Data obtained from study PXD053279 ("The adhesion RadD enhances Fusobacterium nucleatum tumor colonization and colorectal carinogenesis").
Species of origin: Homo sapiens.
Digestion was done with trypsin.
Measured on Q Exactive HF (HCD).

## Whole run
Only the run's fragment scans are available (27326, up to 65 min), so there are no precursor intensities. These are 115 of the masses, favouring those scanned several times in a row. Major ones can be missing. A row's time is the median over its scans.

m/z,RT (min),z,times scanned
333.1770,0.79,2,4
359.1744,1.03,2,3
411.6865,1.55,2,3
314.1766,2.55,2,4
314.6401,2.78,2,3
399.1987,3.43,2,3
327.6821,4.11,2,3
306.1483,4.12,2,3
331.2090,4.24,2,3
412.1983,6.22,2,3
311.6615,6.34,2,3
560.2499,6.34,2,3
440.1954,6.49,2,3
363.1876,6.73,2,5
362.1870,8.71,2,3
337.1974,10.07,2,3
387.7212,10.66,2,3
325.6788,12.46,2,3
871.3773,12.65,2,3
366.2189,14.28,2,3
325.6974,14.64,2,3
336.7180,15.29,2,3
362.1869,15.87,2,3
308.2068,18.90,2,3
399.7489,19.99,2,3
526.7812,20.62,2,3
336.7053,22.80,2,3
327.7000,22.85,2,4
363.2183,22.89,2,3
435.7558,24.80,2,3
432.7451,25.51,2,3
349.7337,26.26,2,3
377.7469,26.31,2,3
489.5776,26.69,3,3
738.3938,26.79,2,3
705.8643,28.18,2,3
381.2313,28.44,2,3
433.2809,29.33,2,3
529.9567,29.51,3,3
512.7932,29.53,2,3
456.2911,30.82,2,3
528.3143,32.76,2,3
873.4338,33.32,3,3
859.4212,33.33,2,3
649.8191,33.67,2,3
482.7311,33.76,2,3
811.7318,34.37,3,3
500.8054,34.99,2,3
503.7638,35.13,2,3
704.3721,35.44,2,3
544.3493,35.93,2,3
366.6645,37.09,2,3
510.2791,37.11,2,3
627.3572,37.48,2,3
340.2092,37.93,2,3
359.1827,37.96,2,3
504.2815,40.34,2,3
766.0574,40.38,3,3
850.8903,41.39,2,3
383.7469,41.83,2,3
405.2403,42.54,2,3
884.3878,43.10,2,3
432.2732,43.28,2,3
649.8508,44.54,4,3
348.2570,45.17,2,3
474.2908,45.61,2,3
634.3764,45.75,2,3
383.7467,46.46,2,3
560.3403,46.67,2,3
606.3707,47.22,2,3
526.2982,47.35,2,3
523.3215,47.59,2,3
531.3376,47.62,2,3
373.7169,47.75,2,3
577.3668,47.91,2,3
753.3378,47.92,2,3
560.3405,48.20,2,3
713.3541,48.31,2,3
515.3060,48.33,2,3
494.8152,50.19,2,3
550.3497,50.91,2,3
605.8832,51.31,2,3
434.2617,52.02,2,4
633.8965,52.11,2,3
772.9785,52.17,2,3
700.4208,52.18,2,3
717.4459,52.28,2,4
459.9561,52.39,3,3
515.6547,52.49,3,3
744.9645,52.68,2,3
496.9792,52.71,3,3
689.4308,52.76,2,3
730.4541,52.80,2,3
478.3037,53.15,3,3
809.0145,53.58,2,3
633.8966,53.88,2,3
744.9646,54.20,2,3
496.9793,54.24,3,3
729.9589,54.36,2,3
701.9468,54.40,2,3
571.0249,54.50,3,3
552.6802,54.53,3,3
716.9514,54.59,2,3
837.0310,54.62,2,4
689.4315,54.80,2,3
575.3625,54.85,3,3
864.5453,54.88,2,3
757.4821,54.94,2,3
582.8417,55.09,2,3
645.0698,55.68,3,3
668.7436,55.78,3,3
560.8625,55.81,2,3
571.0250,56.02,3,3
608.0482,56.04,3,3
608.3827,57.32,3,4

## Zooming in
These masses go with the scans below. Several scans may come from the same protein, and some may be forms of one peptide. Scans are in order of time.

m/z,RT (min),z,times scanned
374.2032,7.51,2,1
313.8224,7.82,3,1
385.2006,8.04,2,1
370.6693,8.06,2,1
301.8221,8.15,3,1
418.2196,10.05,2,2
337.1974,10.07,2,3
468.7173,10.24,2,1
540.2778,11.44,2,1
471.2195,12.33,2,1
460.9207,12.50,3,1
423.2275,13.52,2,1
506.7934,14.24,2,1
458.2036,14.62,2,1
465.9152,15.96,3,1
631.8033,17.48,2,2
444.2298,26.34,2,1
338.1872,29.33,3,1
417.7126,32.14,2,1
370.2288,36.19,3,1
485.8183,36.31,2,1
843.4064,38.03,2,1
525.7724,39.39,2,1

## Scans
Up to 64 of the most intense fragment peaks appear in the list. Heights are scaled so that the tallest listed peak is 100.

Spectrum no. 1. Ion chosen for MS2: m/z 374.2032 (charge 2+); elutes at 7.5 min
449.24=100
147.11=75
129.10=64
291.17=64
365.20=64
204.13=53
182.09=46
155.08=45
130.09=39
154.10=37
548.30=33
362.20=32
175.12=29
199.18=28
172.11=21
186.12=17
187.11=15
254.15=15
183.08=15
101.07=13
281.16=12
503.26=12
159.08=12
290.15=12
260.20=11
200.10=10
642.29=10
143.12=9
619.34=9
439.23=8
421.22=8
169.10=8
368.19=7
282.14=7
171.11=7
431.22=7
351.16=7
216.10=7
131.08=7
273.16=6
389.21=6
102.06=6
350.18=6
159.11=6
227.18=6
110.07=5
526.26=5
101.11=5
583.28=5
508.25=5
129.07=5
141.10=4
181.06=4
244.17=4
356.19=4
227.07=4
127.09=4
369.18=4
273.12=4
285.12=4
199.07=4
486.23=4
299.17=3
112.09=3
Sequence: QAVSASGK
Confidence: firm, 99%
Source protein: Cytochrome b-c1 complex subunit 7 (UQCRB, P14927)
Matched peaks:
449.24=100 <y5+>
147.11=75 <y1+>
129.10=64 <y1-H2O+>
291.17=64 <y3+>
365.20=64 <precursor-H2O++>
204.13=53 <y2+>
182.09=46 <b2-H2O+>
155.08=45 <?>
130.09=39 <y1-NH3+>
154.10=37 <?>
548.30=33 <y6+>
362.20=32 <y4+>
175.12=29 <?>
199.18=28 <?>
172.11=21 <a2+>
186.12=17 <y2-H2O+>
187.11=15 <y2-NH3+>
254.15=15 <?>
183.08=15 <b2-NH3+>
101.07=13 <a1+>
281.16=12 <b3-H2O+>
503.26=12 <?>
159.08=12 <int. SA>
290.15=12 <?>
260.20=11 <?>
200.10=10 <b2+>
642.29=10 <?>
143.12=9 <int. AV-CO>
619.34=9 <y7+>
439.23=8 <b5-H2O+>
421.22=8 <?>
169.10=8 <?>
368.19=7 <b4-H2O+>
282.14=7 <b3-NH3+>
171.11=7 <int. AV>
431.22=7 <y5-H2O+>
351.16=7 <?>
216.10=7 <int. ASG>
131.08=7 <int. SA-CO>
273.16=6 <y3-H2O+>
389.21=6 <?>
102.06=6 <?>
350.18=6 <?>
159.11=6 <?>
227.18=6 <?>
110.07=5 <?>
526.26=5 <b6-H2O+>
101.11=5 <imm. K>
583.28=5 <b7-H2O+>
508.25=5 <?>
129.07=5 <?>
141.10=4 <?>
181.06=4 <?>
244.17=4 <?>
356.19=4 <?>
227.07=4 <?>
127.09=4 <?>
369.18=4 <b4-NH3+>
273.12=4 <?>
285.12=4 <?>
199.07=4 <?>
486.23=4 <?>
299.17=3 <b3+>
112.09=3 <?>

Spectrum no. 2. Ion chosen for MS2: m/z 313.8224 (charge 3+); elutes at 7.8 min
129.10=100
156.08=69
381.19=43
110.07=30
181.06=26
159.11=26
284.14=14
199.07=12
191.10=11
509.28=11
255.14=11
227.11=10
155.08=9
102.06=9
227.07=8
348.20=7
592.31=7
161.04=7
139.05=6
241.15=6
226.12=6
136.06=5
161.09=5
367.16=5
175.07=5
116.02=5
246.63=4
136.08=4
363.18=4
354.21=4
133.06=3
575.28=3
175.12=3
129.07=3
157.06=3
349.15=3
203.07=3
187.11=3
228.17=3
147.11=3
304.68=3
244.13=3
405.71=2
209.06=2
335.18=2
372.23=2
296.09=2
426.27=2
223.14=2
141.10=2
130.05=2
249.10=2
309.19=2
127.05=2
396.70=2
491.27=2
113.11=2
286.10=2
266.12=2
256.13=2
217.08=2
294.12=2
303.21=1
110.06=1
Sequence: EDSVKPGAH
Confidence: firm, 99%
Source protein: Heterogeneous nuclear ribonucleoprotein A3 (HNRNPA3, P51991)
Matched peaks:
129.10=100 <?>
156.08=69 <y1+>
381.19=43 <y4+>
110.07=30 <imm. H>
181.06=26 <?>
159.11=26 <int. SV-CO>
284.14=14 <y3+>
199.07=12 <?>
191.10=11 <y4++>
509.28=11 <y5+>
255.14=11 <y5++>
227.11=10 <y2+>
155.08=9 <int. PG>
102.06=9 <a1+>
227.07=8 <b2-H2O+>
348.20=7 <y7++>
592.31=7 <?>
161.04=7 <?>
139.05=6 <?>
241.15=6 <?>
226.12=6 <int. PGA>
136.06=5 <?>
161.09=5 <?>
367.16=5 <?>
175.07=5 <int. DS-CO>
116.02=5 <?>
246.63=4 <y5-NH3++>
136.08=4 <?>
363.18=4 <y4-H2O+>
354.21=4 <int. KPGA>
133.06=3 <?>
575.28=3 <?>
175.12=3 <?>
129.07=3 <int. GA>
157.06=3 <?>
349.15=3 <?>
203.07=3 <int. DS>
187.11=3 <int. SV>
228.17=3 <int. VK>
147.11=3 <?>
304.68=3 <y6++>
244.13=3 <?>
405.71=2 <y8++>
209.06=2 <?>
335.18=2 <?>
372.23=2 <?>
296.09=2 <?>
426.27=2 <?>
223.14=2 <?>
141.10=2 <?>
130.05=2 <?>
249.10=2 <?>
309.19=2 <?>
127.05=2 <?>
396.70=2 <y8-H2O++>
491.27=2 <?>
113.11=2 <?>
286.10=2 <?>
266.12=2 <y3-H2O+>
256.13=2 <?>
217.08=2 <a2+>
294.12=2 <?>
303.21=1 <?>
110.06=1 <?>

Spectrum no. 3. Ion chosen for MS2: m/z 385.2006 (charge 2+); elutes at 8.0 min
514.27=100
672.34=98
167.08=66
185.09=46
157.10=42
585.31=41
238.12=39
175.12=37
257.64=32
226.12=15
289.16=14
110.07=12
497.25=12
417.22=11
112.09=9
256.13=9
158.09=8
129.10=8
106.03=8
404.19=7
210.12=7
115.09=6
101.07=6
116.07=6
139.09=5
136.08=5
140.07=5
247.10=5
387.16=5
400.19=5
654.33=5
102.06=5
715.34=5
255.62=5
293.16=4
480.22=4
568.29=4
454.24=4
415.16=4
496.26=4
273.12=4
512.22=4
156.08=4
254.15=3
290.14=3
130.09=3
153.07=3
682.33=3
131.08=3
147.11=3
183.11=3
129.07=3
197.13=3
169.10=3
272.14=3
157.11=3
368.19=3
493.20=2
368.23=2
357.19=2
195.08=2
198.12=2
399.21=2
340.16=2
Sequence: PSAPQGGR
Confidence: firm, 99%
Source protein: Ras-related protein Rab-14 (RAB14, P61106)
Matched peaks:
514.27=100 <y5+>
672.34=98 <y7+>
167.08=66 <b2-H2O+>
185.09=46 <b2+>
157.10=42 <a2+>
585.31=41 <y6+>
238.12=39 <b3-H2O+>
175.12=37 <y1+>
257.64=32 <y5++>
226.12=15 <int. PQ>
289.16=14 <y3+>
110.07=12 <?>
497.25=12 <y5-NH3+>
417.22=11 <y4+>
112.09=9 <imm. R-NH3>
256.13=9 <b3+>
158.09=8 <y1-NH3+>
129.10=8 <?>
106.03=8 <?>
404.19=7 <?>
210.12=7 <?>
115.09=6 <?>
101.07=6 <imm. Q>
116.07=6 <?>
139.09=5 <?>
136.08=5 <?>
140.07=5 <?>
247.10=5 <?>
387.16=5 <?>
400.19=5 <y4-NH3+>
654.33=5 <y7-H2O+>
102.06=5 <?>
715.34=5 <?>
255.62=5 <?>
293.16=4 <y6++>
480.22=4 <?>
568.29=4 <y6-NH3+>
454.24=4 <?>
415.16=4 <?>
496.26=4 <?>
273.12=4 <?>
512.22=4 <?>
156.08=4 <?>
254.15=3 <?>
290.14=3 <?>
130.09=3 <?>
153.07=3 <?>
682.33=3 <?>
131.08=3 <?>
147.11=3 <?>
183.11=3 <?>
129.07=3 <?>
197.13=3 <?>
169.10=3 <int. AP>
272.14=3 <y3-NH3+>
157.11=3 <y1-H2O+>
368.19=3 <?>
493.20=2 <?>
368.23=2 <?>
357.19=2 <?>
195.08=2 <?>
198.12=2 <int. PQ-CO>
399.21=2 <y4-H2O+>
340.16=2 <int. PQGG>

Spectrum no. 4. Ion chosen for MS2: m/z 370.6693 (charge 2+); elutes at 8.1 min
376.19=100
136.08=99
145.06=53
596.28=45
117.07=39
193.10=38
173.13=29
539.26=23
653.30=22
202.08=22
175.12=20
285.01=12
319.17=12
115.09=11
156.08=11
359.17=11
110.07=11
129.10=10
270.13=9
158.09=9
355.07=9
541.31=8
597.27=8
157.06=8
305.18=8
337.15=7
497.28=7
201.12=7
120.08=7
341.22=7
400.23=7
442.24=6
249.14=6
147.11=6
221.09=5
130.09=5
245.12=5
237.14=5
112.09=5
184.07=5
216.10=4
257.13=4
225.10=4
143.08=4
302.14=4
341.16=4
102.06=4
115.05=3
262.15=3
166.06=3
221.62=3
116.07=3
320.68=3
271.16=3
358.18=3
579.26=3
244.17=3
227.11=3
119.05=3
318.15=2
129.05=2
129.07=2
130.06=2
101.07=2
Sequence: SGGYGGSR
Confidence: firm, 99%
Source protein: Cold-inducible RNA-binding protein (CIRBP, Q14011)
Matched peaks:
376.19=100 <y4+>
136.08=99 <imm. Y>
145.06=53 <b2+>
596.28=45 <y6+>
117.07=39 <a2+>
193.10=38 <int. GY-CO>
173.13=29 <?>
539.26=23 <y5+>
653.30=22 <y7+>
202.08=22 <b3+>
175.12=20 <y1+>
285.01=12 <?>
319.17=12 <y3+>
115.09=11 <?>
156.08=11 <?>
359.17=11 <y4-NH3+>
110.07=11 <?>
129.10=10 <?>
270.13=9 <y5++>
158.09=9 <y1-NH3+>
355.07=9 <?>
541.31=8 <?>
597.27=8 <?>
157.06=8 <?>
305.18=8 <?>
337.15=7 <?>
497.28=7 <?>
201.12=7 <?>
120.08=7 <?>
341.22=7 <?>
400.23=7 <?>
442.24=6 <?>
249.14=6 <?>
147.11=6 <?>
221.09=5 <int. GY>
130.09=5 <?>
245.12=5 <y2-NH3+>
237.14=5 <?>
112.09=5 <imm. R-NH3>
184.07=5 <b3-H2O+>
216.10=4 <?>
257.13=4 <?>
225.10=4 <?>
143.08=4 <?>
302.14=4 <y3-NH3+>
341.16=4 <?>
102.06=4 <?>
115.05=3 <int. GG>
262.15=3 <y2+>
166.06=3 <?>
221.62=3 <?>
116.07=3 <?>
320.68=3 <?>
271.16=3 <?>
358.18=3 <y4-H2O+>
579.26=3 <y6-NH3+>
244.17=3 <?>
227.11=3 <?>
119.05=3 <?>
318.15=2 <y7-H2O++>
129.05=2 <?>
129.07=2 <?>
130.06=2 <?>
101.07=2 <?>

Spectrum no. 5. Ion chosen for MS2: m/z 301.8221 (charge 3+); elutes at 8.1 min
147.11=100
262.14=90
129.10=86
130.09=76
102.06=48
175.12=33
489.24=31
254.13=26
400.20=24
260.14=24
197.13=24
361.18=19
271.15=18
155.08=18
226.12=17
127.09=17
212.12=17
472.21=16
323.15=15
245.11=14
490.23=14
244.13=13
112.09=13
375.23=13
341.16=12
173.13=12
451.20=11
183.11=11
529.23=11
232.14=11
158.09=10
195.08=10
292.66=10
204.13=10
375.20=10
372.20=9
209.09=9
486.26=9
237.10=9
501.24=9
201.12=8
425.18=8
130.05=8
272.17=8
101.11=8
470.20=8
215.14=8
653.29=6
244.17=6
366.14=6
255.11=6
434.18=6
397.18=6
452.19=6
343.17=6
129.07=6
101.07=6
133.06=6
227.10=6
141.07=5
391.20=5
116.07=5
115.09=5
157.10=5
Sequence: NREELDK
Confidence: firm, 99%
Source protein: Keratin, type I cytoskeletal 18 (KRT18, P05783) (or a close relative)
Matched peaks:
147.11=100 <y1+>
262.14=90 <y2+>
129.10=86 <y1-H2O+>
130.09=76 <y1-NH3+>
102.06=48 <imm. E>
175.12=33 <?>
489.24=31 <?>
254.13=26 <b2-NH3+>
400.20=24 <b3+>
260.14=24 <?>
197.13=24 <?>
361.18=19 <?>
271.15=18 <b2+>
155.08=18 <?>
226.12=17 <?>
127.09=17 <?>
212.12=17 <?>
472.21=16 <?>
323.15=15 <?>
245.11=14 <y2-NH3+>
490.23=14 <?>
244.13=13 <y2-H2O+>
112.09=13 <imm. R-NH3>
375.23=13 <y3+>
341.16=12 <?>
173.13=12 <?>
451.20=11 <?>
183.11=11 <?>
529.23=11 <b4+>
232.14=11 <?>
158.09=10 <?>
195.08=10 <?>
292.66=10 <?>
204.13=10 <?>
375.20=10 <?>
372.20=9 <a3+>
209.09=9 <?>
486.26=9 <y4-H2O+>
237.10=9 <?>
501.24=9 <a4+>
201.12=8 <?>
425.18=8 <?>
130.05=8 <?>
272.17=8 <?>
101.11=8 <imm. K>
470.20=8 <?>
215.14=8 <?>
653.29=6 <?>
244.17=6 <?>
366.14=6 <?>
255.11=6 <?>
434.18=6 <?>
397.18=6 <?>
452.19=6 <?>
343.17=6 <?>
129.07=6 <?>
101.07=6 <?>
133.06=6 <?>
227.10=6 <?>
141.07=5 <?>
391.20=5 <?>
116.07=5 <?>
115.09=5 <?>
157.10=5 <?>

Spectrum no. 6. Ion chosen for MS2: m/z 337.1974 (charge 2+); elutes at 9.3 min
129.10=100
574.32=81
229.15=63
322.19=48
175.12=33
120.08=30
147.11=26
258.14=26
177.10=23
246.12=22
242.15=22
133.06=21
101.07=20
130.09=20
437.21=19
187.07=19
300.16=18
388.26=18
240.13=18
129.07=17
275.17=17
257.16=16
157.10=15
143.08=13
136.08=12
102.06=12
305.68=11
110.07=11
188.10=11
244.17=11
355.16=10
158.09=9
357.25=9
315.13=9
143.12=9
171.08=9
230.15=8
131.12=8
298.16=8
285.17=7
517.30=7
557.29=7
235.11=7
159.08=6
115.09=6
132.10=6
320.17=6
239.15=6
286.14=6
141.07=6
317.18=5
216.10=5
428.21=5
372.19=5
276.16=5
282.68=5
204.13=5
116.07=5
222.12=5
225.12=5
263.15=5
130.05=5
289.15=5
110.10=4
Sequence: VAEVAGK
Confidence: fair, 70%
Not ruled out: something else [speculative, 30%]
Source protein: Dynein axonemal heavy chain 1 (DNAH1, Q9P2D7), if the peptide is right
Matched peaks:
129.10=100 <y1-H2O+>
574.32=81 <y6+>
229.15=63 <?>
322.19=48 <?>
175.12=33 <?>
120.08=30 <?>
147.11=26 <y1+>
258.14=26 <y3-NH3+>
177.10=23 <?>
246.12=22 <?>
242.15=22 <?>
133.06=21 <?>
101.07=20 <?>
130.09=20 <y1-NH3+>
437.21=19 <?>
187.07=19 <?>
300.16=18 <b3+>
388.26=18 <?>
240.13=18 <?>
129.07=17 <?>
275.17=17 <y3+>
257.16=16 <y3-H2O+>
157.10=15 <?>
143.08=13 <?>
136.08=12 <?>
102.06=12 <imm. E>
305.68=11 <?>
110.07=11 <?>
188.10=11 <?>
244.17=11 <?>
355.16=10 <?>
158.09=9 <?>
357.25=9 <?>
315.13=9 <?>
143.12=9 <a2+>
171.08=9 <?>
230.15=8 <?>
131.12=8 <?>
298.16=8 <?>
285.17=7 <?>
517.30=7 <?>
557.29=7 <y6-NH3+>
235.11=7 <?>
159.08=6 <?>
115.09=6 <?>
132.10=6 <?>
320.17=6 <?>
239.15=6 <?>
286.14=6 <?>
141.07=6 <?>
317.18=5 <?>
216.10=5 <?>
428.21=5 <?>
372.19=5 <?>
276.16=5 <?>
282.68=5 <?>
204.13=5 <y2+>
116.07=5 <?>
222.12=5 <?>
225.12=5 <?>
263.15=5 <?>
130.05=5 <?>
289.15=5 <?>
110.10=4 <?>

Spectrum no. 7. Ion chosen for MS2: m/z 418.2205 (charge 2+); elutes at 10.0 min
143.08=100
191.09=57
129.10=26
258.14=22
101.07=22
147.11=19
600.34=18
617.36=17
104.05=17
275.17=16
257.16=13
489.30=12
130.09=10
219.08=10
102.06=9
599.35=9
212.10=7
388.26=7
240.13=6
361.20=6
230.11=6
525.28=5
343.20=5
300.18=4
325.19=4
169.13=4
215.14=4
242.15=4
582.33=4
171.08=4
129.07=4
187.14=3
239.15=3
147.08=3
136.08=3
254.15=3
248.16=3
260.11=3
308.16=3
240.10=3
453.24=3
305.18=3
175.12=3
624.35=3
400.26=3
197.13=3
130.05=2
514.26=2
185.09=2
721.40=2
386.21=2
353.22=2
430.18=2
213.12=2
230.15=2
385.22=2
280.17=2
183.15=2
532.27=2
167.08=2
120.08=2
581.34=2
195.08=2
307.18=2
Sequence: SMQTIQK
Confidence: firm, 99%
Source protein: Keratin, type I cytoskeletal 18 (KRT18, P05783) (or a close relative)
Matched peaks:
143.08=100 <?>
191.09=57 <a2+>
129.10=26 <y1-H2O+>
258.14=22 <y2-NH3+>
101.07=22 <imm. Q>
147.11=19 <y1+>
600.34=18 <y5-NH3+>
617.36=17 <y5+>
104.05=17 <imm. M>
275.17=16 <y2+>
257.16=13 <y2-H2O+>
489.30=12 <y4+>
130.09=10 <y1-NH3+>
219.08=10 <b2+>
102.06=9 <?>
599.35=9 <y5-H2O+>
212.10=7 <int. QT-H2O>
388.26=7 <y3+>
240.13=6 <?>
361.20=6 <?>
230.11=6 <int. QT>
525.28=5 <?>
343.20=5 <int. QTI>
300.18=4 <y5-H2O++>
325.19=4 <int. QTI-H2O>
169.13=4 <?>
215.14=4 <int. TI>
242.15=4 <int. IQ>
582.33=4 <?>
171.08=4 <?>
129.07=4 <?>
187.14=3 <int. TI-CO>
239.15=3 <?>
147.08=3 <?>
136.08=3 <?>
254.15=3 <?>
248.16=3 <?>
260.11=3 <int. MQ>
308.16=3 <?>
240.10=3 <?>
453.24=3 <?>
305.18=3 <?>
175.12=3 <?>
624.35=3 <?>
400.26=3 <?>
197.13=3 <int. TI-H2O>
130.05=2 <?>
514.26=2 <?>
185.09=2 <?>
721.40=2 <?>
386.21=2 <?>
353.22=2 <?>
430.18=2 <b4-H2O+>
213.12=2 <?>
230.15=2 <?>
385.22=2 <?>
280.17=2 <?>
183.15=2 <?>
532.27=2 <?>
167.08=2 <?>
120.08=2 <?>
581.34=2 <?>
195.08=2 <?>
307.18=2 <?>

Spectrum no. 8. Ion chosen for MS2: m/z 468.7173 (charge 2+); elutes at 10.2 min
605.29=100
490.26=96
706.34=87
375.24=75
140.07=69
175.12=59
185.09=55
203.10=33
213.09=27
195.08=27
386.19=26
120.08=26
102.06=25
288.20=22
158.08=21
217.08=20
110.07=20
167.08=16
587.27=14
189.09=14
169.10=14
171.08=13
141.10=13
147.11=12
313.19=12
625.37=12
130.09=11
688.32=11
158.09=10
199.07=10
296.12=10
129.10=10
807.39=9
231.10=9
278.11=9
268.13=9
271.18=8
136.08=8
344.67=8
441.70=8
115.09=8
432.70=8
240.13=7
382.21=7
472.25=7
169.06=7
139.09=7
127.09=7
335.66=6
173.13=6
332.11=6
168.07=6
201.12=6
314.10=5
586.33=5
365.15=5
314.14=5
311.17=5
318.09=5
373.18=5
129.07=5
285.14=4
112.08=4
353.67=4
Sequence: ETTDDSLR
Confidence: firm, 99%
Source protein: Heterogeneous nuclear ribonucleoprotein A3 (HNRNPA3, P51991)
Matched peaks:
605.29=100 <y5+>
490.26=96 <y4+>
706.34=87 <y6+>
375.24=75 <y3+>
140.07=69 <?>
175.12=59 <y1+>
185.09=55 <?>
203.10=33 <a2+>
213.09=27 <b2-H2O+>
195.08=27 <?>
386.19=26 <?>
120.08=26 <?>
102.06=25 <a1+>
288.20=22 <y2+>
158.08=21 <?>
217.08=20 <int. TD>
110.07=20 <?>
167.08=16 <?>
587.27=14 <y5-H2O+>
189.09=14 <int. TD-CO>
169.10=14 <?>
171.08=13 <?>
141.10=13 <?>
147.11=12 <?>
313.19=12 <?>
625.37=12 <?>
130.09=11 <?>
688.32=11 <y6-H2O+>
158.09=10 <y1-NH3+>
199.07=10 <int. TD-H2O>
296.12=10 <?>
129.10=10 <?>
807.39=9 <y7+>
231.10=9 <b2+>
278.11=9 <?>
268.13=9 <?>
271.18=8 <y2-NH3+>
136.08=8 <?>
344.67=8 <y6-H2O++>
441.70=8 <?>
115.09=8 <?>
432.70=8 <?>
240.13=7 <?>
382.21=7 <?>
472.25=7 <y4-H2O+>
169.06=7 <?>
139.09=7 <?>
127.09=7 <?>
335.66=6 <?>
173.13=6 <int. SL-CO>
332.11=6 <int. TDD>
168.07=6 <?>
201.12=6 <int. SL>
314.10=5 <int. TDD-H2O>
586.33=5 <?>
365.15=5 <?>
314.14=5 <b3-H2O+>
311.17=5 <?>
318.09=5 <int. DDS>
373.18=5 <?>
129.07=5 <?>
285.14=4 <?>
112.08=4 <?>
353.67=4 <y6++>

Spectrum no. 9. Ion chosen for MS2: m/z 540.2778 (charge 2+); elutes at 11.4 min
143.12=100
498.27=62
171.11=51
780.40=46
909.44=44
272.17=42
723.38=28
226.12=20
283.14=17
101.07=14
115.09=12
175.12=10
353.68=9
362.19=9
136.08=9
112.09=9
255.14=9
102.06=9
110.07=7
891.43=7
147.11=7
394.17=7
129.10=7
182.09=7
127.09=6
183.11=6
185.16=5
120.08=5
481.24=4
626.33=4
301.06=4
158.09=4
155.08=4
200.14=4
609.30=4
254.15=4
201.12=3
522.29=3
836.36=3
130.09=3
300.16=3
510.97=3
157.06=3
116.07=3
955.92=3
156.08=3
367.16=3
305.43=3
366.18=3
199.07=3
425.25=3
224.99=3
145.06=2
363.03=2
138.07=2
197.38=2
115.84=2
Sequence: AVEGPQPEPR
Confidence: firm, 99%
Source protein: Desmoglein-1 (DSG1, Q02413), a common contaminant
Matched peaks:
143.12=100 <a2+>
498.27=62 <y4+>
171.11=51 <b2+>
780.40=46 <y7+>
909.44=44 <y8+>
272.17=42 <y2+>
723.38=28 <y6+>
226.12=20 <int. PQ>
283.14=17 <int. GPQ>
101.07=14 <imm. Q>
115.09=12 <?>
175.12=10 <y1+>
353.68=9 <y6-NH3++>
362.19=9 <y6++>
136.08=9 <?>
112.09=9 <imm. R-NH3>
255.14=9 <y2-NH3+>
102.06=9 <imm. E>
110.07=7 <?>
891.43=7 <y8-H2O+>
147.11=7 <?>
394.17=7 <?>
129.10=7 <?>
182.09=7 <?>
127.09=6 <int. GP-CO>
183.11=6 <?>
185.16=5 <?>
120.08=5 <?>
481.24=4 <y4-NH3+>
626.33=4 <y5+>
301.06=4 <?>
158.09=4 <y1-NH3+>
155.08=4 <int. GP>
200.14=4 <?>
609.30=4 <y5-NH3+>
254.15=4 <?>
201.12=3 <?>
522.29=3 <?>
836.36=3 <?>
130.09=3 <?>
300.16=3 <b3+>
510.97=3 <?>
157.06=3 <?>
116.07=3 <?>
955.92=3 <?>
156.08=3 <?>
367.16=3 <?>
305.43=3 <?>
366.18=3 <?>
199.07=3 <?>
425.25=3 <?>
224.99=3 <?>
145.06=2 <?>
363.03=2 <?>
138.07=2 <?>
197.38=2 <?>
115.84=2 <?>

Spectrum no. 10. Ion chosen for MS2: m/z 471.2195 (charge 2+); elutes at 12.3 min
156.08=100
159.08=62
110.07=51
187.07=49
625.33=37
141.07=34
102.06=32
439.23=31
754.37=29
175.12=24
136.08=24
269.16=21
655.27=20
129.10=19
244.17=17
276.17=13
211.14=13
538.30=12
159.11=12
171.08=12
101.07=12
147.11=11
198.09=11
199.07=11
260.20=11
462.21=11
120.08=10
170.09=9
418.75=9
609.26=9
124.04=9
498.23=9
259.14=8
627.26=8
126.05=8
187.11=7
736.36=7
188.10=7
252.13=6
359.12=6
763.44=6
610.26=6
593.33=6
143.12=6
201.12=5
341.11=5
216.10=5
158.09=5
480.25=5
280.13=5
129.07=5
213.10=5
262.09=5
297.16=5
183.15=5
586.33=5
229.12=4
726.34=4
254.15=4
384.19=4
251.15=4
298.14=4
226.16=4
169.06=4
Sequence: QSVENDIH
Confidence: firm, 99%
Source protein: Keratin, type I cytoskeletal 18 (KRT18, P05783) (or a close relative)
Matched peaks:
156.08=100 <y1+>
159.08=62 <?>
110.07=51 <imm. H>
187.07=49 <?>
625.33=37 <?>
141.07=34 <?>
102.06=32 <imm. E>
439.23=31 <?>
754.37=29 <?>
175.12=24 <?>
136.08=24 <?>
269.16=21 <y2+>
655.27=20 <b6-H2O+>
129.10=19 <?>
244.17=17 <?>
276.17=13 <?>
211.14=13 <?>
538.30=12 <?>
159.11=12 <?>
171.08=12 <?>
101.07=12 <a1+>
147.11=11 <?>
198.09=11 <b2-H2O+>
199.07=11 <b2-NH3+>
260.20=11 <?>
462.21=11 <precursor-H2O++>
120.08=10 <?>
170.09=9 <?>
418.75=9 <?>
609.26=9 <y5-H2O+>
124.04=9 <?>
498.23=9 <y4+>
259.14=8 <?>
627.26=8 <y5+>
126.05=8 <?>
187.11=7 <?>
736.36=7 <?>
188.10=7 <a2+>
252.13=6 <?>
359.12=6 <int. END>
763.44=6 <?>
610.26=6 <y5-NH3+>
593.33=6 <?>
143.12=6 <?>
201.12=5 <?>
341.11=5 <int. END-H2O>
216.10=5 <b2+>
158.09=5 <?>
480.25=5 <?>
280.13=5 <?>
129.07=5 <?>
213.10=5 <?>
262.09=5 <?>
297.16=5 <b3-H2O+>
183.15=5 <?>
586.33=5 <?>
229.12=4 <?>
726.34=4 <y6+>
254.15=4 <?>
384.19=4 <y3+>
251.15=4 <y2-H2O+>
298.14=4 <b3-NH3+>
226.16=4 <?>
169.06=4 <?>

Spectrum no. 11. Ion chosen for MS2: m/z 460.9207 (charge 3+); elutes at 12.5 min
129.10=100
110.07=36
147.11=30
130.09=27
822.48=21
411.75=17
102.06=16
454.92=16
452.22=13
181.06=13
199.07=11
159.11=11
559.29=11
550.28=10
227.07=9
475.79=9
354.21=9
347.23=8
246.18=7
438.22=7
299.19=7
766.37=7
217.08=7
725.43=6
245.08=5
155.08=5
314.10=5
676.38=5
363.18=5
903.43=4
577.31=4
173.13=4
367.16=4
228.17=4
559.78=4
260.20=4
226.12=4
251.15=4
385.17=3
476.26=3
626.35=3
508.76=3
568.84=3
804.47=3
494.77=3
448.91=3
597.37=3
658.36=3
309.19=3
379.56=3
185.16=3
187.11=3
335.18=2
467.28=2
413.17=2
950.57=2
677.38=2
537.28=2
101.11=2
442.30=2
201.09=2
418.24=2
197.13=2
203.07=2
Relative to scan 2, this peptide measures about 441.29 Da heavier. Shifted by that mass, divided by the ion's charge: that scan's y1+ to 597.37 (y5+ here), y3+ to 725.43 (y7+ here), y4+ to 822.48 (y8+ here), y4++ to 411.75 (y8++ here), y5+ to 950.57 (y9+ here).
Sequence: EDSVKPGAHLTVK
Confidence: firm, 99%
Source protein: Heterogeneous nuclear ribonucleoprotein A3 (HNRNPA3, P51991)
Matched peaks:
129.10=100 <y1-H2O+>
110.07=36 <imm. H>
147.11=30 <y1+>
130.09=27 <y1-NH3+>
822.48=21 <y8+>
411.75=17 <y8++>
102.06=16 <a1+>
454.92=16 <precursor-H2O+++>
452.22=13 <b9-H2O++>
181.06=13 <?>
199.07=11 <?>
159.11=11 <int. SV-CO>
559.29=11 <b11-H2O++>
550.28=10 <?>
227.07=9 <b2-H2O+>
475.79=9 <y9++>
354.21=9 <y7-H2O++>
347.23=8 <y3+>
246.18=7 <y2+>
438.22=7 <?>
299.19=7 <y5++>
766.37=7 <b8-H2O+>
217.08=7 <a2+>
725.43=6 <y7+>
245.08=5 <b2+>
155.08=5 <int. PG>
314.10=5 <b3-H2O+>
676.38=5 <?>
363.18=5 <int. PGAH>
903.43=4 <b9-H2O+>
577.31=4 <int. PGAHLT>
173.13=4 <?>
367.16=4 <?>
228.17=4 <y2-H2O+>
559.78=4 <b11-NH3++>
260.20=4 <?>
226.12=4 <int. PGA>
251.15=4 <int. HL>
385.17=3 <?>
476.26=3 <int. PGAHL>
626.35=3 <y12++>
508.76=3 <b10-H2O++>
568.84=3 <y11++>
804.47=3 <y8-H2O+>
494.77=3 <?>
448.91=3 <?>
597.37=3 <y5+>
658.36=3 <?>
309.19=3 <?>
379.56=3 <y11+++>
185.16=3 <?>
187.11=3 <int. SV>
335.18=2 <?>
467.28=2 <y9-NH3++>
413.17=2 <b4-H2O+>
950.57=2 <y9+>
677.38=2 <?>
537.28=2 <?>
101.11=2 <imm. K>
442.30=2 <y4-H2O+>
201.09=2 <?>
418.24=2 <?>
197.13=2 <?>
203.07=2 <int. DS>

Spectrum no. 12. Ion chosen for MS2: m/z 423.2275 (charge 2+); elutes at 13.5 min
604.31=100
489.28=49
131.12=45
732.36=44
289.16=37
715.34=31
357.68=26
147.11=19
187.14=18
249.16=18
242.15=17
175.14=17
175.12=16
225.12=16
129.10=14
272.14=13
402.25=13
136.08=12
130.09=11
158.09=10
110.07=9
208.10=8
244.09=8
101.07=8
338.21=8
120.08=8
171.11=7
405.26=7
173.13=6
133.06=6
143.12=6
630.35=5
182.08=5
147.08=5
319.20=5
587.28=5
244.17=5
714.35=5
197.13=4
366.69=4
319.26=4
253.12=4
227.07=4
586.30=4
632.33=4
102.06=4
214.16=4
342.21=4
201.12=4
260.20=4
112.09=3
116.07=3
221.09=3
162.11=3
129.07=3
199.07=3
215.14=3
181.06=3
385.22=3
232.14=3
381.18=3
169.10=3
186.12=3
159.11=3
Sequence: IQDSLGGR
Confidence: good, 95%
Not ruled out: LQDSLGGR [speculative, 5%]
Leucine and isoleucine cannot be told apart here.
Source protein: Long-chain-fatty-acid--CoA ligase 5 (ACSL5, Q9ULC5) (or a close relative)
Matched peaks under the best match:
604.31=100 <y6+>
489.28=49 <y5+>
131.12=45 <?>
732.36=44 <y7+>
289.16=37 <y3+>
715.34=31 <y7-NH3+>
357.68=26 <y7-H2O++>
147.11=19 <?>
187.14=18 <?>
249.16=18 <?>
242.15=17 <b2+>
175.14=17 <?>
175.12=16 <y1+>
225.12=16 <b2-NH3+>
129.10=14 <?>
272.14=13 <y3-NH3+>
402.25=13 <y4+>
136.08=12 <?>
130.09=11 <?>
158.09=10 <y1-NH3+>
110.07=9 <?>
208.10=8 <?>
244.09=8 <int. QD>
101.07=8 <imm. Q>
338.21=8 <?>
120.08=8 <?>
171.11=7 <int. LG>
405.26=7 <?>
173.13=6 <int. SL-CO>
133.06=6 <?>
143.12=6 <int. LG-CO>
630.35=5 <?>
182.08=5 <?>
147.08=5 <?>
319.20=5 <?>
587.28=5 <y6-NH3+>
244.17=5 <?>
714.35=5 <y7-H2O+>
197.13=4 <?>
366.69=4 <y7++>
319.26=4 <?>
253.12=4 <?>
227.07=4 <?>
586.30=4 <y6-H2O+>
632.33=4 <?>
102.06=4 <?>
214.16=4 <a2+>
342.21=4 <?>
201.12=4 <int. SL>
260.20=4 <?>
112.09=3 <imm. R-NH3>
116.07=3 <?>
221.09=3 <?>
162.11=3 <?>
129.07=3 <?>
199.07=3 <?>
215.14=3 <?>
181.06=3 <?>
385.22=3 <y4-NH3+>
232.14=3 <y2+>
381.18=3 <?>
169.10=3 <?>
186.12=3 <?>
159.11=3 <?>

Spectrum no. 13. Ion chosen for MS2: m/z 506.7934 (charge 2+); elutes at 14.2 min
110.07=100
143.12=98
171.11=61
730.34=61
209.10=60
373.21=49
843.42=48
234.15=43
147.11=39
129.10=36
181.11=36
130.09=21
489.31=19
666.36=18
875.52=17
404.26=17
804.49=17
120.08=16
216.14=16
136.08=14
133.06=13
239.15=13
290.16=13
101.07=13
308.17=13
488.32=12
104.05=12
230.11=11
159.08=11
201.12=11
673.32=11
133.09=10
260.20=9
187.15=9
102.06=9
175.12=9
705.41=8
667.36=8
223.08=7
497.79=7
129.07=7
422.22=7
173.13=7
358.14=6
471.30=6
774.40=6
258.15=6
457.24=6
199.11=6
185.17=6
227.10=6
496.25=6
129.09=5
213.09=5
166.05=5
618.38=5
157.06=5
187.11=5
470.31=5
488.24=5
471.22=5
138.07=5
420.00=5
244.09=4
Sequence: HAVSTLGISK
Confidence: firm, 99%
Source protein: Inactive hydroxysteroid dehydrogenase-like protein 1 (HSDL1, Q3SXM5)
Matched peaks:
110.07=100 <imm. H>
143.12=98 <?>
171.11=61 <?>
730.34=61 <?>
209.10=60 <b2+>
373.21=49 <?>
843.42=48 <?>
234.15=43 <y2+>
147.11=39 <y1+>
129.10=36 <y1-H2O+>
181.11=36 <a2+>
130.09=21 <y1-NH3+>
489.31=19 <?>
666.36=18 <b7+>
875.52=17 <y9+>
404.26=17 <?>
804.49=17 <y8+>
120.08=16 <?>
216.14=16 <y2-H2O+>
136.08=14 <?>
133.06=13 <?>
239.15=13 <?>
290.16=13 <b3-H2O+>
101.07=13 <?>
308.17=13 <b3+>
488.32=12 <?>
104.05=12 <?>
230.11=11 <?>
159.08=11 <?>
201.12=11 <?>
673.32=11 <?>
133.09=10 <?>
260.20=9 <?>
187.15=9 <?>
102.06=9 <?>
175.12=9 <?>
705.41=8 <?>
667.36=8 <?>
223.08=7 <?>
497.79=7 <precursor-H2O++>
129.07=7 <?>
422.22=7 <?>
173.13=7 <?>
358.14=6 <?>
471.30=6 <?>
774.40=6 <?>
258.15=6 <int. AVS>
457.24=6 <?>
199.11=6 <?>
185.17=6 <?>
227.10=6 <?>
496.25=6 <b5+>
129.09=5 <?>
213.09=5 <?>
166.05=5 <?>
618.38=5 <y6+>
157.06=5 <?>
187.11=5 <?>
470.31=5 <?>
488.24=5 <?>
471.22=5 <?>
138.07=5 <?>
420.00=5 <?>
244.09=4 <?>

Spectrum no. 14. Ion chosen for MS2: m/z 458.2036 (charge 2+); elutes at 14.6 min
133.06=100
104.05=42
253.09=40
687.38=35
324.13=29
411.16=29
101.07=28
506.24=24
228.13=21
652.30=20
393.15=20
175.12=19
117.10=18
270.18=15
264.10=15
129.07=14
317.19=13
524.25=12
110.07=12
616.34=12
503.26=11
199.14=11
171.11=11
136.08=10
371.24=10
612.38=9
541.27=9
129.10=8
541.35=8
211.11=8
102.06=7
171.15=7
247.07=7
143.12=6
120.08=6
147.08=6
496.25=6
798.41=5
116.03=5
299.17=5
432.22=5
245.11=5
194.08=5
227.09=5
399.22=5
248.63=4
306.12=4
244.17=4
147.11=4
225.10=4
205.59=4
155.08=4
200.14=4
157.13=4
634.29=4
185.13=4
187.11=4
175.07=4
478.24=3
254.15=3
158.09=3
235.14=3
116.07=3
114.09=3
Sequence: DHASIQMN
Confidence: firm, 99%
Source protein: Small ribosomal subunit protein eS21 (RPS21, P63220)
Matched peaks:
133.06=100 <y1+>
104.05=42 <imm. M>
253.09=40 <b2+>
687.38=35 <?>
324.13=29 <b3+>
411.16=29 <b4+>
101.07=28 <imm. Q>
506.24=24 <b5-H2O+>
228.13=21 <?>
652.30=20 <b6+>
393.15=20 <b4-H2O+>
175.12=19 <?>
117.10=18 <?>
270.18=15 <?>
264.10=15 <y2+>
129.07=14 <?>
317.19=13 <?>
524.25=12 <b5+>
110.07=12 <imm. H>
616.34=12 <?>
503.26=11 <?>
199.14=11 <?>
171.11=11 <?>
136.08=10 <?>
371.24=10 <?>
612.38=9 <?>
541.27=9 <?>
129.10=8 <?>
541.35=8 <?>
211.11=8 <?>
102.06=7 <?>
171.15=7 <?>
247.07=7 <y2-NH3+>
143.12=6 <?>
120.08=6 <?>
147.08=6 <?>
496.25=6 <a5+>
798.41=5 <?>
116.03=5 <y1-NH3+>
299.17=5 <?>
432.22=5 <?>
245.11=5 <?>
194.08=5 <?>
227.09=5 <?>
399.22=5 <?>
248.63=4 <?>
306.12=4 <b3-H2O+>
244.17=4 <?>
147.11=4 <?>
225.10=4 <a2+>
205.59=4 <?>
155.08=4 <?>
200.14=4 <?>
157.13=4 <?>
634.29=4 <b6-H2O+>
185.13=4 <?>
187.11=4 <?>
175.07=4 <?>
478.24=3 <?>
254.15=3 <?>
158.09=3 <?>
235.14=3 <?>
116.07=3 <?>
114.09=3 <?>

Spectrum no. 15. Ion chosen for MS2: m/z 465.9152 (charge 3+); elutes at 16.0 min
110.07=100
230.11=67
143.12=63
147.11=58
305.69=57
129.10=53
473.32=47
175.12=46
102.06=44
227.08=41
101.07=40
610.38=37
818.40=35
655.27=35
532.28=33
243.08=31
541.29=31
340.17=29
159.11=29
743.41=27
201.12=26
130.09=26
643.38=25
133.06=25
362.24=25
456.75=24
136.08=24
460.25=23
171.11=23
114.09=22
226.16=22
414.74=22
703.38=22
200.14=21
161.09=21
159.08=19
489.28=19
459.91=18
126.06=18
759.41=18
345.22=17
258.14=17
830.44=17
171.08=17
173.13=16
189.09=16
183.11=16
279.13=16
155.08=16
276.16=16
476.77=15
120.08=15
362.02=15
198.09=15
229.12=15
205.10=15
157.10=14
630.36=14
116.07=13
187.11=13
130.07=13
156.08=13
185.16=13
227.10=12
Sequence: QSVENDIHGLRK
Confidence: firm, 99%
Source protein: Keratin, type I cytoskeletal 18 (KRT18, P05783) (or a close relative)
Matched peaks:
110.07=100 <imm. H>
230.11=67 <?>
143.12=63 <?>
147.11=58 <y1+>
305.69=57 <y5++>
129.10=53 <y1-H2O+>
473.32=47 <y4+>
175.12=46 <?>
102.06=44 <imm. E>
227.08=41 <?>
101.07=40 <a1+>
610.38=37 <y5+>
818.40=35 <?>
655.27=35 <b6-H2O+>
532.28=33 <y9-H2O++>
243.08=31 <?>
541.29=31 <y9++>
340.17=29 <?>
159.11=29 <?>
743.41=27 <?>
201.12=26 <?>
130.09=26 <y1-NH3+>
643.38=25 <?>
133.06=25 <?>
362.24=25 <y6++>
456.75=24 <?>
136.08=24 <?>
460.25=23 <precursor-H2O+++ iso1>
171.11=23 <?>
114.09=22 <?>
226.16=22 <?>
414.74=22 <?>
703.38=22 <?>
200.14=21 <y3-NH3++>
161.09=21 <?>
159.08=19 <?>
489.28=19 <?>
459.91=18 <precursor-H2O+++>
126.06=18 <?>
759.41=18 <?>
345.22=17 <?>
258.14=17 <?>
830.44=17 <?>
171.08=17 <?>
173.13=16 <?>
189.09=16 <?>
183.11=16 <?>
279.13=16 <?>
155.08=16 <?>
276.16=16 <?>
476.77=15 <y8++>
120.08=15 <?>
362.02=15 <?>
198.09=15 <b2-H2O+>
229.12=15 <?>
205.10=15 <?>
157.10=14 <?>
630.36=14 <?>
116.07=13 <?>
187.11=13 <?>
130.07=13 <?>
156.08=13 <?>
185.16=13 <?>
227.10=12 <?>

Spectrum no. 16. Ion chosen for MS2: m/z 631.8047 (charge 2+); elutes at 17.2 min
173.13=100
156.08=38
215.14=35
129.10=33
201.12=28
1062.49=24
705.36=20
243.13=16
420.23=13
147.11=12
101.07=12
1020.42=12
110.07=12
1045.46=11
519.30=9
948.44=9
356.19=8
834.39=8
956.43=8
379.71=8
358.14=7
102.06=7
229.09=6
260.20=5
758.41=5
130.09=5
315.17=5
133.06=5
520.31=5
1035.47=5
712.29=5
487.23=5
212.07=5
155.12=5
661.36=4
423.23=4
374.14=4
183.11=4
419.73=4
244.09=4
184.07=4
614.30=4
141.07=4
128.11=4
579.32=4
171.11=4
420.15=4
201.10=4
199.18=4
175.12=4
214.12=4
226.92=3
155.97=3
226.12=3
Sequence: TVNNEGEVC(cam)IK
Confidence: firm, 99%
Source protein: Long-chain-fatty-acid--CoA ligase 5 (ACSL5, Q9ULC5)
Matched peaks:
173.13=100 <a2+>
156.08=38 <?>
215.14=35 <?>
129.10=33 <y1-H2O+>
201.12=28 <b2+>
1062.49=24 <y9+>
705.36=20 <y6+>
243.13=16 <?>
420.23=13 <y3+>
147.11=12 <y1+>
101.07=12 <?>
1020.42=12 <?>
110.07=12 <?>
1045.46=11 <y9-NH3+>
519.30=9 <y4+>
948.44=9 <y8+>
356.19=8 <?>
834.39=8 <?>
956.43=8 <?>
379.71=8 <?>
358.14=7 <int. NNE>
102.06=7 <imm. E>
229.09=6 <int. NN>
260.20=5 <y2+>
758.41=5 <?>
130.09=5 <y1-NH3+>
315.17=5 <b3+>
133.06=5 <?>
520.31=5 <?>
1035.47=5 <?>
712.29=5 <?>
487.23=5 <?>
212.07=5 <?>
155.12=5 <?>
661.36=4 <?>
423.23=4 <?>
374.14=4 <?>
183.11=4 <b2-H2O+>
419.73=4 <?>
244.09=4 <int. NE>
184.07=4 <?>
614.30=4 <?>
141.07=4 <?>
128.11=4 <?>
579.32=4 <?>
171.11=4 <?>
420.15=4 <?>
201.10=4 <int. NN-CO>
199.18=4 <?>
175.12=4 <?>
214.12=4 <int. VN>
226.92=3 <?>
155.97=3 <?>
226.12=3 <?>

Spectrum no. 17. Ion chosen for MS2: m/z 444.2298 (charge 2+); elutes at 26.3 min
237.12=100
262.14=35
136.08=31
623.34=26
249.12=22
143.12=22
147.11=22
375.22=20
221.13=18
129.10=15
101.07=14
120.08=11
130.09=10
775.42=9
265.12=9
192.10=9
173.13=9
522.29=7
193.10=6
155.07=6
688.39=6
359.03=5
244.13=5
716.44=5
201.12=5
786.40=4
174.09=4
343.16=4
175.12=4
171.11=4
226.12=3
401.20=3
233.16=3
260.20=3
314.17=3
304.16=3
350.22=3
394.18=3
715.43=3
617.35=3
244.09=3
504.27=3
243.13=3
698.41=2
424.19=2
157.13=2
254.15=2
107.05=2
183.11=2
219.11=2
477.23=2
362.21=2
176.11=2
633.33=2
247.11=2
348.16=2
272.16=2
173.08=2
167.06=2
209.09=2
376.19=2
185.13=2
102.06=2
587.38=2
Sequence: TYTFIDK
Confidence: firm, 99%
Source protein: Melanoma-associated antigen B2 (MAGEB2, O15479)
Matched peaks:
237.12=100 <a2+>
262.14=35 <y2+>
136.08=31 <imm. Y>
623.34=26 <y5+>
249.12=22 <int. TF>
143.12=22 <?>
147.11=22 <y1+>
375.22=20 <y3+>
221.13=18 <int. TF-CO>
129.10=15 <y1-H2O+>
101.07=14 <?>
120.08=11 <imm. F>
130.09=10 <y1-NH3+>
775.42=9 <?>
265.12=9 <b2+>
192.10=9 <?>
173.13=9 <?>
522.29=7 <y4+>
193.10=6 <?>
155.07=6 <?>
688.39=6 <?>
359.03=5 <?>
244.13=5 <y2-H2O+>
716.44=5 <?>
201.12=5 <?>
786.40=4 <y6+>
174.09=4 <?>
343.16=4 <?>
175.12=4 <?>
171.11=4 <?>
226.12=3 <?>
401.20=3 <?>
233.16=3 <?>
260.20=3 <?>
314.17=3 <?>
304.16=3 <?>
350.22=3 <?>
394.18=3 <?>
715.43=3 <?>
617.35=3 <?>
244.09=3 <?>
504.27=3 <?>
243.13=3 <?>
698.41=2 <?>
424.19=2 <?>
157.13=2 <?>
254.15=2 <?>
107.05=2 <?>
183.11=2 <?>
219.11=2 <?>
477.23=2 <int. TFID>
362.21=2 <int. TFI>
176.11=2 <?>
633.33=2 <?>
247.11=2 <b2-H2O+>
348.16=2 <b3-H2O+>
272.16=2 <?>
173.08=2 <?>
167.06=2 <?>
209.09=2 <?>
376.19=2 <int. FID>
185.13=2 <?>
102.06=2 <?>
587.38=2 <?>

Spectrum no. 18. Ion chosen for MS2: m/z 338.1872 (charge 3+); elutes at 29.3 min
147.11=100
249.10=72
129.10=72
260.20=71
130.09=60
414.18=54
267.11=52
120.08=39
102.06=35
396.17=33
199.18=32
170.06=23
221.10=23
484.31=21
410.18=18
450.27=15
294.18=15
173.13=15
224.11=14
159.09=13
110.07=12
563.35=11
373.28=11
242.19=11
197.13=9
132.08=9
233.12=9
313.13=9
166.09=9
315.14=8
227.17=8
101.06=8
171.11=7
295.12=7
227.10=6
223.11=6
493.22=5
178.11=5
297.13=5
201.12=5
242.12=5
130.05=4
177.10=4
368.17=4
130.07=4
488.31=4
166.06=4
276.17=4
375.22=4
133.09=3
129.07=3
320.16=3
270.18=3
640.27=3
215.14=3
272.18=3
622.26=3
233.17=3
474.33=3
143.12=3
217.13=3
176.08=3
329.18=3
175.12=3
Sequence: EHFPEILK
Confidence: firm, 98%
Source protein: Melanoma-associated antigen B2 (MAGEB2, O15479)
Matched peaks:
147.11=100 <y1+>
249.10=72 <b2-H2O+>
129.10=72 <y1-H2O+>
260.20=71 <y2+>
130.09=60 <y1-NH3+>
414.18=54 <b3+>
267.11=52 <b2+>
120.08=39 <imm. F>
102.06=35 <a1+>
396.17=33 <b3-H2O+>
199.18=32 <int. IL-CO>
170.06=23 <?>
221.10=23 <?>
484.31=21 <y4-H2O+>
410.18=18 <?>
450.27=15 <?>
294.18=15 <?>
173.13=15 <?>
224.11=14 <?>
159.09=13 <?>
110.07=12 <imm. H>
563.35=11 <?>
373.28=11 <y3+>
242.19=11 <y2-H2O+>
197.13=9 <?>
132.08=9 <?>
233.12=9 <?>
313.13=9 <?>
166.09=9 <?>
315.14=8 <?>
227.17=8 <int. IL>
101.06=8 <?>
171.11=7 <?>
295.12=7 <?>
227.10=6 <int. PE>
223.11=6 <?>
493.22=5 <b4-H2O+>
178.11=5 <?>
297.13=5 <?>
201.12=5 <?>
242.12=5 <?>
130.05=4 <?>
177.10=4 <?>
368.17=4 <?>
130.07=4 <?>
488.31=4 <?>
166.06=4 <?>
276.17=4 <?>
375.22=4 <?>
133.09=3 <?>
129.07=3 <?>
320.16=3 <?>
270.18=3 <?>
640.27=3 <b5+>
215.14=3 <?>
272.18=3 <?>
622.26=3 <b5-H2O+>
233.17=3 <?>
474.33=3 <?>
143.12=3 <?>
217.13=3 <?>
176.08=3 <?>
329.18=3 <?>
175.12=3 <?>

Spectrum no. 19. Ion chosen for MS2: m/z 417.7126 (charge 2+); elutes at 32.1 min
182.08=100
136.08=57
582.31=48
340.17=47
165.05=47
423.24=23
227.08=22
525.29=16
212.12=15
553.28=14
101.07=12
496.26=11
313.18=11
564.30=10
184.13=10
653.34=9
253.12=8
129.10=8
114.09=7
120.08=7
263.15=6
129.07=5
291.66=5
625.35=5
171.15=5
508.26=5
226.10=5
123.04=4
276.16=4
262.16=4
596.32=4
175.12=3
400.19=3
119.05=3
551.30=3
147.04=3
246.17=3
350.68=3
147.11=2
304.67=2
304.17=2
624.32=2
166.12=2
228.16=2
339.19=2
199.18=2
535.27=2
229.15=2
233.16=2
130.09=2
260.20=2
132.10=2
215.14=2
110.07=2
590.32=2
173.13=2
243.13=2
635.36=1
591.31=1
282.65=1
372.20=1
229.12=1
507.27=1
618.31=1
Sequence: none found

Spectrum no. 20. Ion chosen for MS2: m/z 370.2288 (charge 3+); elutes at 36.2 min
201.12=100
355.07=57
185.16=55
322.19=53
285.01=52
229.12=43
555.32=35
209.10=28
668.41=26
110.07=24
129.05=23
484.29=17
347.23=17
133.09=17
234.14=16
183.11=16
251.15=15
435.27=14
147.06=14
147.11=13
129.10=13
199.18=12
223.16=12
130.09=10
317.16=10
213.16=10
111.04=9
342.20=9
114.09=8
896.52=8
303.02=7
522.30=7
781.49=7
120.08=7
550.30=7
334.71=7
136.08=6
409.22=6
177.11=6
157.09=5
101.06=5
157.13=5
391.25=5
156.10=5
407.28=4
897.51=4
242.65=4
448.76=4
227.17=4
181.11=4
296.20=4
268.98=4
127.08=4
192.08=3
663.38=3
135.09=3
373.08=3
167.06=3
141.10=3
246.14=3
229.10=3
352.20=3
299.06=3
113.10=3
Sequence: VLLVEHALSK
Confidence: good, 90%
Not ruled out: VLLVEAHLSK [speculative, 5%]
Two adjacent residues could be the other way round.
Source protein: Staphylococcal nuclease domain-containing protein 1 (SND1, Q7KZF4)
Matched peaks under the best match:
201.12=100 <y4-NH3++>
355.07=57 <?>
185.16=55 <a2+>
322.19=53 <int. HAL>
285.01=52 <?>
229.12=43 <?>
555.32=35 <y5+>
209.10=28 <?>
668.41=26 <?>
110.07=24 <imm. H>
129.05=23 <?>
484.29=17 <?>
347.23=17 <y3+>
133.09=17 <?>
234.14=16 <y2+>
183.11=16 <?>
251.15=15 <?>
435.27=14 <?>
147.06=14 <?>
147.11=13 <y1+>
129.10=13 <y1-H2O+>
199.18=12 <?>
223.16=12 <?>
130.09=10 <y1-NH3+>
317.16=10 <?>
213.16=10 <b2+>
111.04=9 <?>
342.20=9 <int. LVE>
114.09=8 <?>
896.52=8 <y8+>
303.02=7 <?>
522.30=7 <?>
781.49=7 <?>
120.08=7 <?>
550.30=7 <?>
334.71=7 <?>
136.08=6 <?>
409.22=6 <int. HALS>
177.11=6 <?>
157.09=5 <?>
101.06=5 <?>
157.13=5 <?>
391.25=5 <?>
156.10=5 <?>
407.28=4 <?>
897.51=4 <?>
242.65=4 <?>
448.76=4 <y8++>
227.17=4 <?>
181.11=4 <?>
296.20=4 <?>
268.98=4 <?>
127.08=4 <?>
192.08=3 <?>
663.38=3 <?>
135.09=3 <?>
373.08=3 <?>
167.06=3 <?>
141.10=3 <?>
246.14=3 <?>
229.10=3 <?>
352.20=3 <?>
299.06=3 <?>
113.10=3 <?>

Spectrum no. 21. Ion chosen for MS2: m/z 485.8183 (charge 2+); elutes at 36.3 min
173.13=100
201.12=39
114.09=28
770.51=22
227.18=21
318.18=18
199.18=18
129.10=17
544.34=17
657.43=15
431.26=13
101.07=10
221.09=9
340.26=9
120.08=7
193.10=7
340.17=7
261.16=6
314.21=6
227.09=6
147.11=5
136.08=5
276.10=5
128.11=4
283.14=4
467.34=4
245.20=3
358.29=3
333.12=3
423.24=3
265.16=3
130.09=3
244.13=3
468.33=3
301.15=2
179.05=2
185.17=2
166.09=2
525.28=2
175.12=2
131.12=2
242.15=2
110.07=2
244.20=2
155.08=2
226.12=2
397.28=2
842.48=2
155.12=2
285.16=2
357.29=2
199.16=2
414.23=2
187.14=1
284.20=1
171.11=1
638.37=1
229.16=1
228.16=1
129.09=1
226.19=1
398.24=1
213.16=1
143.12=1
Sequence: TVIILIGNK
Confidence: firm, 99%
Source protein: Ras-related protein Rab-14 (RAB14, P61106)
Matched peaks:
173.13=100 <a2+>
201.12=39 <b2+>
114.09=28 <?>
770.51=22 <y7+>
227.18=21 <int. II>
318.18=18 <y3+>
199.18=18 <int. II-CO>
129.10=17 <y1-H2O+>
544.34=17 <y5+>
657.43=15 <y6+>
431.26=13 <y4+>
101.07=10 <?>
221.09=9 <?>
340.26=9 <int. IIL>
120.08=7 <?>
193.10=7 <?>
340.17=7 <?>
261.16=6 <y2+>
314.21=6 <b3+>
227.09=6 <?>
147.11=5 <y1+>
136.08=5 <?>
276.10=5 <?>
128.11=4 <?>
283.14=4 <?>
467.34=4 <?>
245.20=3 <?>
358.29=3 <?>
333.12=3 <?>
423.24=3 <?>
265.16=3 <?>
130.09=3 <y1-NH3+>
244.13=3 <y2-NH3+>
468.33=3 <?>
301.15=2 <y3-NH3+>
179.05=2 <?>
185.17=2 <int. VI-CO>
166.09=2 <?>
525.28=2 <?>
175.12=2 <?>
131.12=2 <?>
242.15=2 <?>
110.07=2 <?>
244.20=2 <?>
155.08=2 <?>
226.12=2 <?>
397.28=2 <int. ILIG>
842.48=2 <?>
155.12=2 <?>
285.16=2 <int. IGN>
357.29=2 <?>
199.16=2 <?>
414.23=2 <y4-NH3+>
187.14=1 <?>
284.20=1 <int. LIG>
171.11=1 <int. IG>
638.37=1 <?>
229.16=1 <?>
228.16=1 <?>
129.09=1 <?>
226.19=1 <?>
398.24=1 <int. LIGN>
213.16=1 <int. VI>
143.12=1 <int. IG-CO>

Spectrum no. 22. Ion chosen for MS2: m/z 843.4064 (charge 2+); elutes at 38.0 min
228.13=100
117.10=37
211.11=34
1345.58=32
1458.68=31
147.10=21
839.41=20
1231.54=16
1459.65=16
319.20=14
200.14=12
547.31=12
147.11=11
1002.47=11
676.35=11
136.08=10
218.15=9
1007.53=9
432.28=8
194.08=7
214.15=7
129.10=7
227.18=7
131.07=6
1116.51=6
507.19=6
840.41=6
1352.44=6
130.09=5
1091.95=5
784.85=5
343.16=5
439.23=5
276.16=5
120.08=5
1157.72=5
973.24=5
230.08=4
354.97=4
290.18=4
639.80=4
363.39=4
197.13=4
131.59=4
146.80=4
Sequence: VQINDNYYEDLTAK
Confidence: firm, 99%
Source protein: NADH dehydrogenase [ubiquinone] flavoprotein 2, mitochondrial (NDUFV2, P19404)
Matched peaks:
228.13=100 <b2+>
117.10=37 <?>
211.11=34 <b2-NH3+>
1345.58=32 <y11+>
1458.68=31 <y12+>
147.10=21 <?>
839.41=20 <y7+>
1231.54=16 <y10+>
1459.65=16 <?>
319.20=14 <y3+>
200.14=12 <a2+>
547.31=12 <y5+>
147.11=11 <y1+>
1002.47=11 <y8+>
676.35=11 <y6+>
136.08=10 <imm. Y>
218.15=9 <y2+>
1007.53=9 <?>
432.28=8 <y4+>
194.08=7 <?>
214.15=7 <?>
129.10=7 <y1-H2O+>
227.18=7 <?>
131.07=6 <?>
1116.51=6 <y9+>
507.19=6 <int. NDNY>
840.41=6 <?>
1352.44=6 <?>
130.09=5 <y1-NH3+>
1091.95=5 <?>
784.85=5 <y13-H2O++>
343.16=5 <int. IND>
439.23=5 <?>
276.16=5 <?>
120.08=5 <?>
1157.72=5 <?>
973.24=5 <?>
230.08=4 <int. ND>
354.97=4 <?>
290.18=4 <?>
639.80=4 <?>
363.39=4 <?>
197.13=4 <?>
131.59=4 <?>
146.80=4 <?>

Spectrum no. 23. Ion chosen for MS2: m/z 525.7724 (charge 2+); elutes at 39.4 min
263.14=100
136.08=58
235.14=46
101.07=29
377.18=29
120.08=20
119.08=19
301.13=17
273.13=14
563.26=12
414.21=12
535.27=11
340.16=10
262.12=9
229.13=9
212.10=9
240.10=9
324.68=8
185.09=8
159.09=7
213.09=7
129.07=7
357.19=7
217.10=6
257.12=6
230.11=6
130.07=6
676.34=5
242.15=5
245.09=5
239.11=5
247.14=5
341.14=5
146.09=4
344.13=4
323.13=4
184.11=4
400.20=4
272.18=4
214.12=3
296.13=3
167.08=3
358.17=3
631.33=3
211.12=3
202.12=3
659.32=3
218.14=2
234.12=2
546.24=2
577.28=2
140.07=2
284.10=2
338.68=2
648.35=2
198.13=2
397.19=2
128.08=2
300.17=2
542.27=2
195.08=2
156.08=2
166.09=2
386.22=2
Sequence: unidentified

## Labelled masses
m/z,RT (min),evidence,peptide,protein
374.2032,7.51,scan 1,QAVSASGK,UQCRB
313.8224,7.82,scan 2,EDSVKPGAH,HNRNPA3
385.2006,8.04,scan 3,PSAPQGGR,RAB14
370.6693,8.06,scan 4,SGGYGGSR,CIRBP
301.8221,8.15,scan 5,NREELDK,KRT18 (or a close relative)
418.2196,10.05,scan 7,SMQTIQK,KRT18 (or a close relative)
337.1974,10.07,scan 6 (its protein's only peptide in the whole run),VAEVAGK (uncertain),"DNAH1, if the peptide is right (rests on one peptide)"
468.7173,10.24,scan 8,ETTDDSLR,HNRNPA3
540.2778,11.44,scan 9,AVEGPQPEPR,"DSG1, a contaminant"
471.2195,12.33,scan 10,QSVENDIH,KRT18 (or a close relative)
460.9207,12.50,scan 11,EDSVKPGAHLTVK,HNRNPA3
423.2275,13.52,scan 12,IQDSLGGR,ACSL5 (or a close relative)
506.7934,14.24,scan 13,HAVSTLGISK,HSDL1
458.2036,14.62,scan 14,DHASIQMN,RPS21
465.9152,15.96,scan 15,QSVENDIHGLRK,KRT18 (or a close relative)
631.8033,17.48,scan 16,TVNNEGEVC(cam)IK,ACSL5
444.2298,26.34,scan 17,TYTFIDK,MAGEB2
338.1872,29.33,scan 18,EHFPEILK,MAGEB2
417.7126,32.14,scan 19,unlabelled,-
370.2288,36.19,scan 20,VLLVEHALSK,SND1
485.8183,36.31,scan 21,TVIILIGNK,RAB14
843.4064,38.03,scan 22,VQINDNYYEDLTAK,NDUFV2
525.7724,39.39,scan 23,unlabelled,-

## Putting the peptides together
- Scans 2, 8 and 11: 3 peptides of Heterogeneous nuclear ribonucleoprotein A3 (HNRNPA3, P51991). These scans cover residues 45-52 and 114-126 of its 378 residues.
- Scans 3 and 21: 2 peptides of Ras-related protein Rab-14 (RAB14, P61106). These scans cover residues 117-125 and 194-201 of its 215 residues.
- Scans 5, 7, 10 and 15: 4 peptides of Keratin, type I cytoskeletal 18 (KRT18, P05783). These scans cover residues 176-187, 263-269 and 401-407 of its 430 residues. 1 of the peptides could also come from a close relative.
- Scans 12 and 16: 2 peptides of Long-chain-fatty-acid--CoA ligase 5 (ACSL5, Q9ULC5). These scans cover residues 405-412 and 486-496 of its 683 residues. 1 of the peptides could also come from a close relative.
- Scans 17 and 18: 2 peptides of Melanoma-associated antigen B2 (MAGEB2, O15479). These scans cover residues 147-154 and 177-183 of its 319 residues.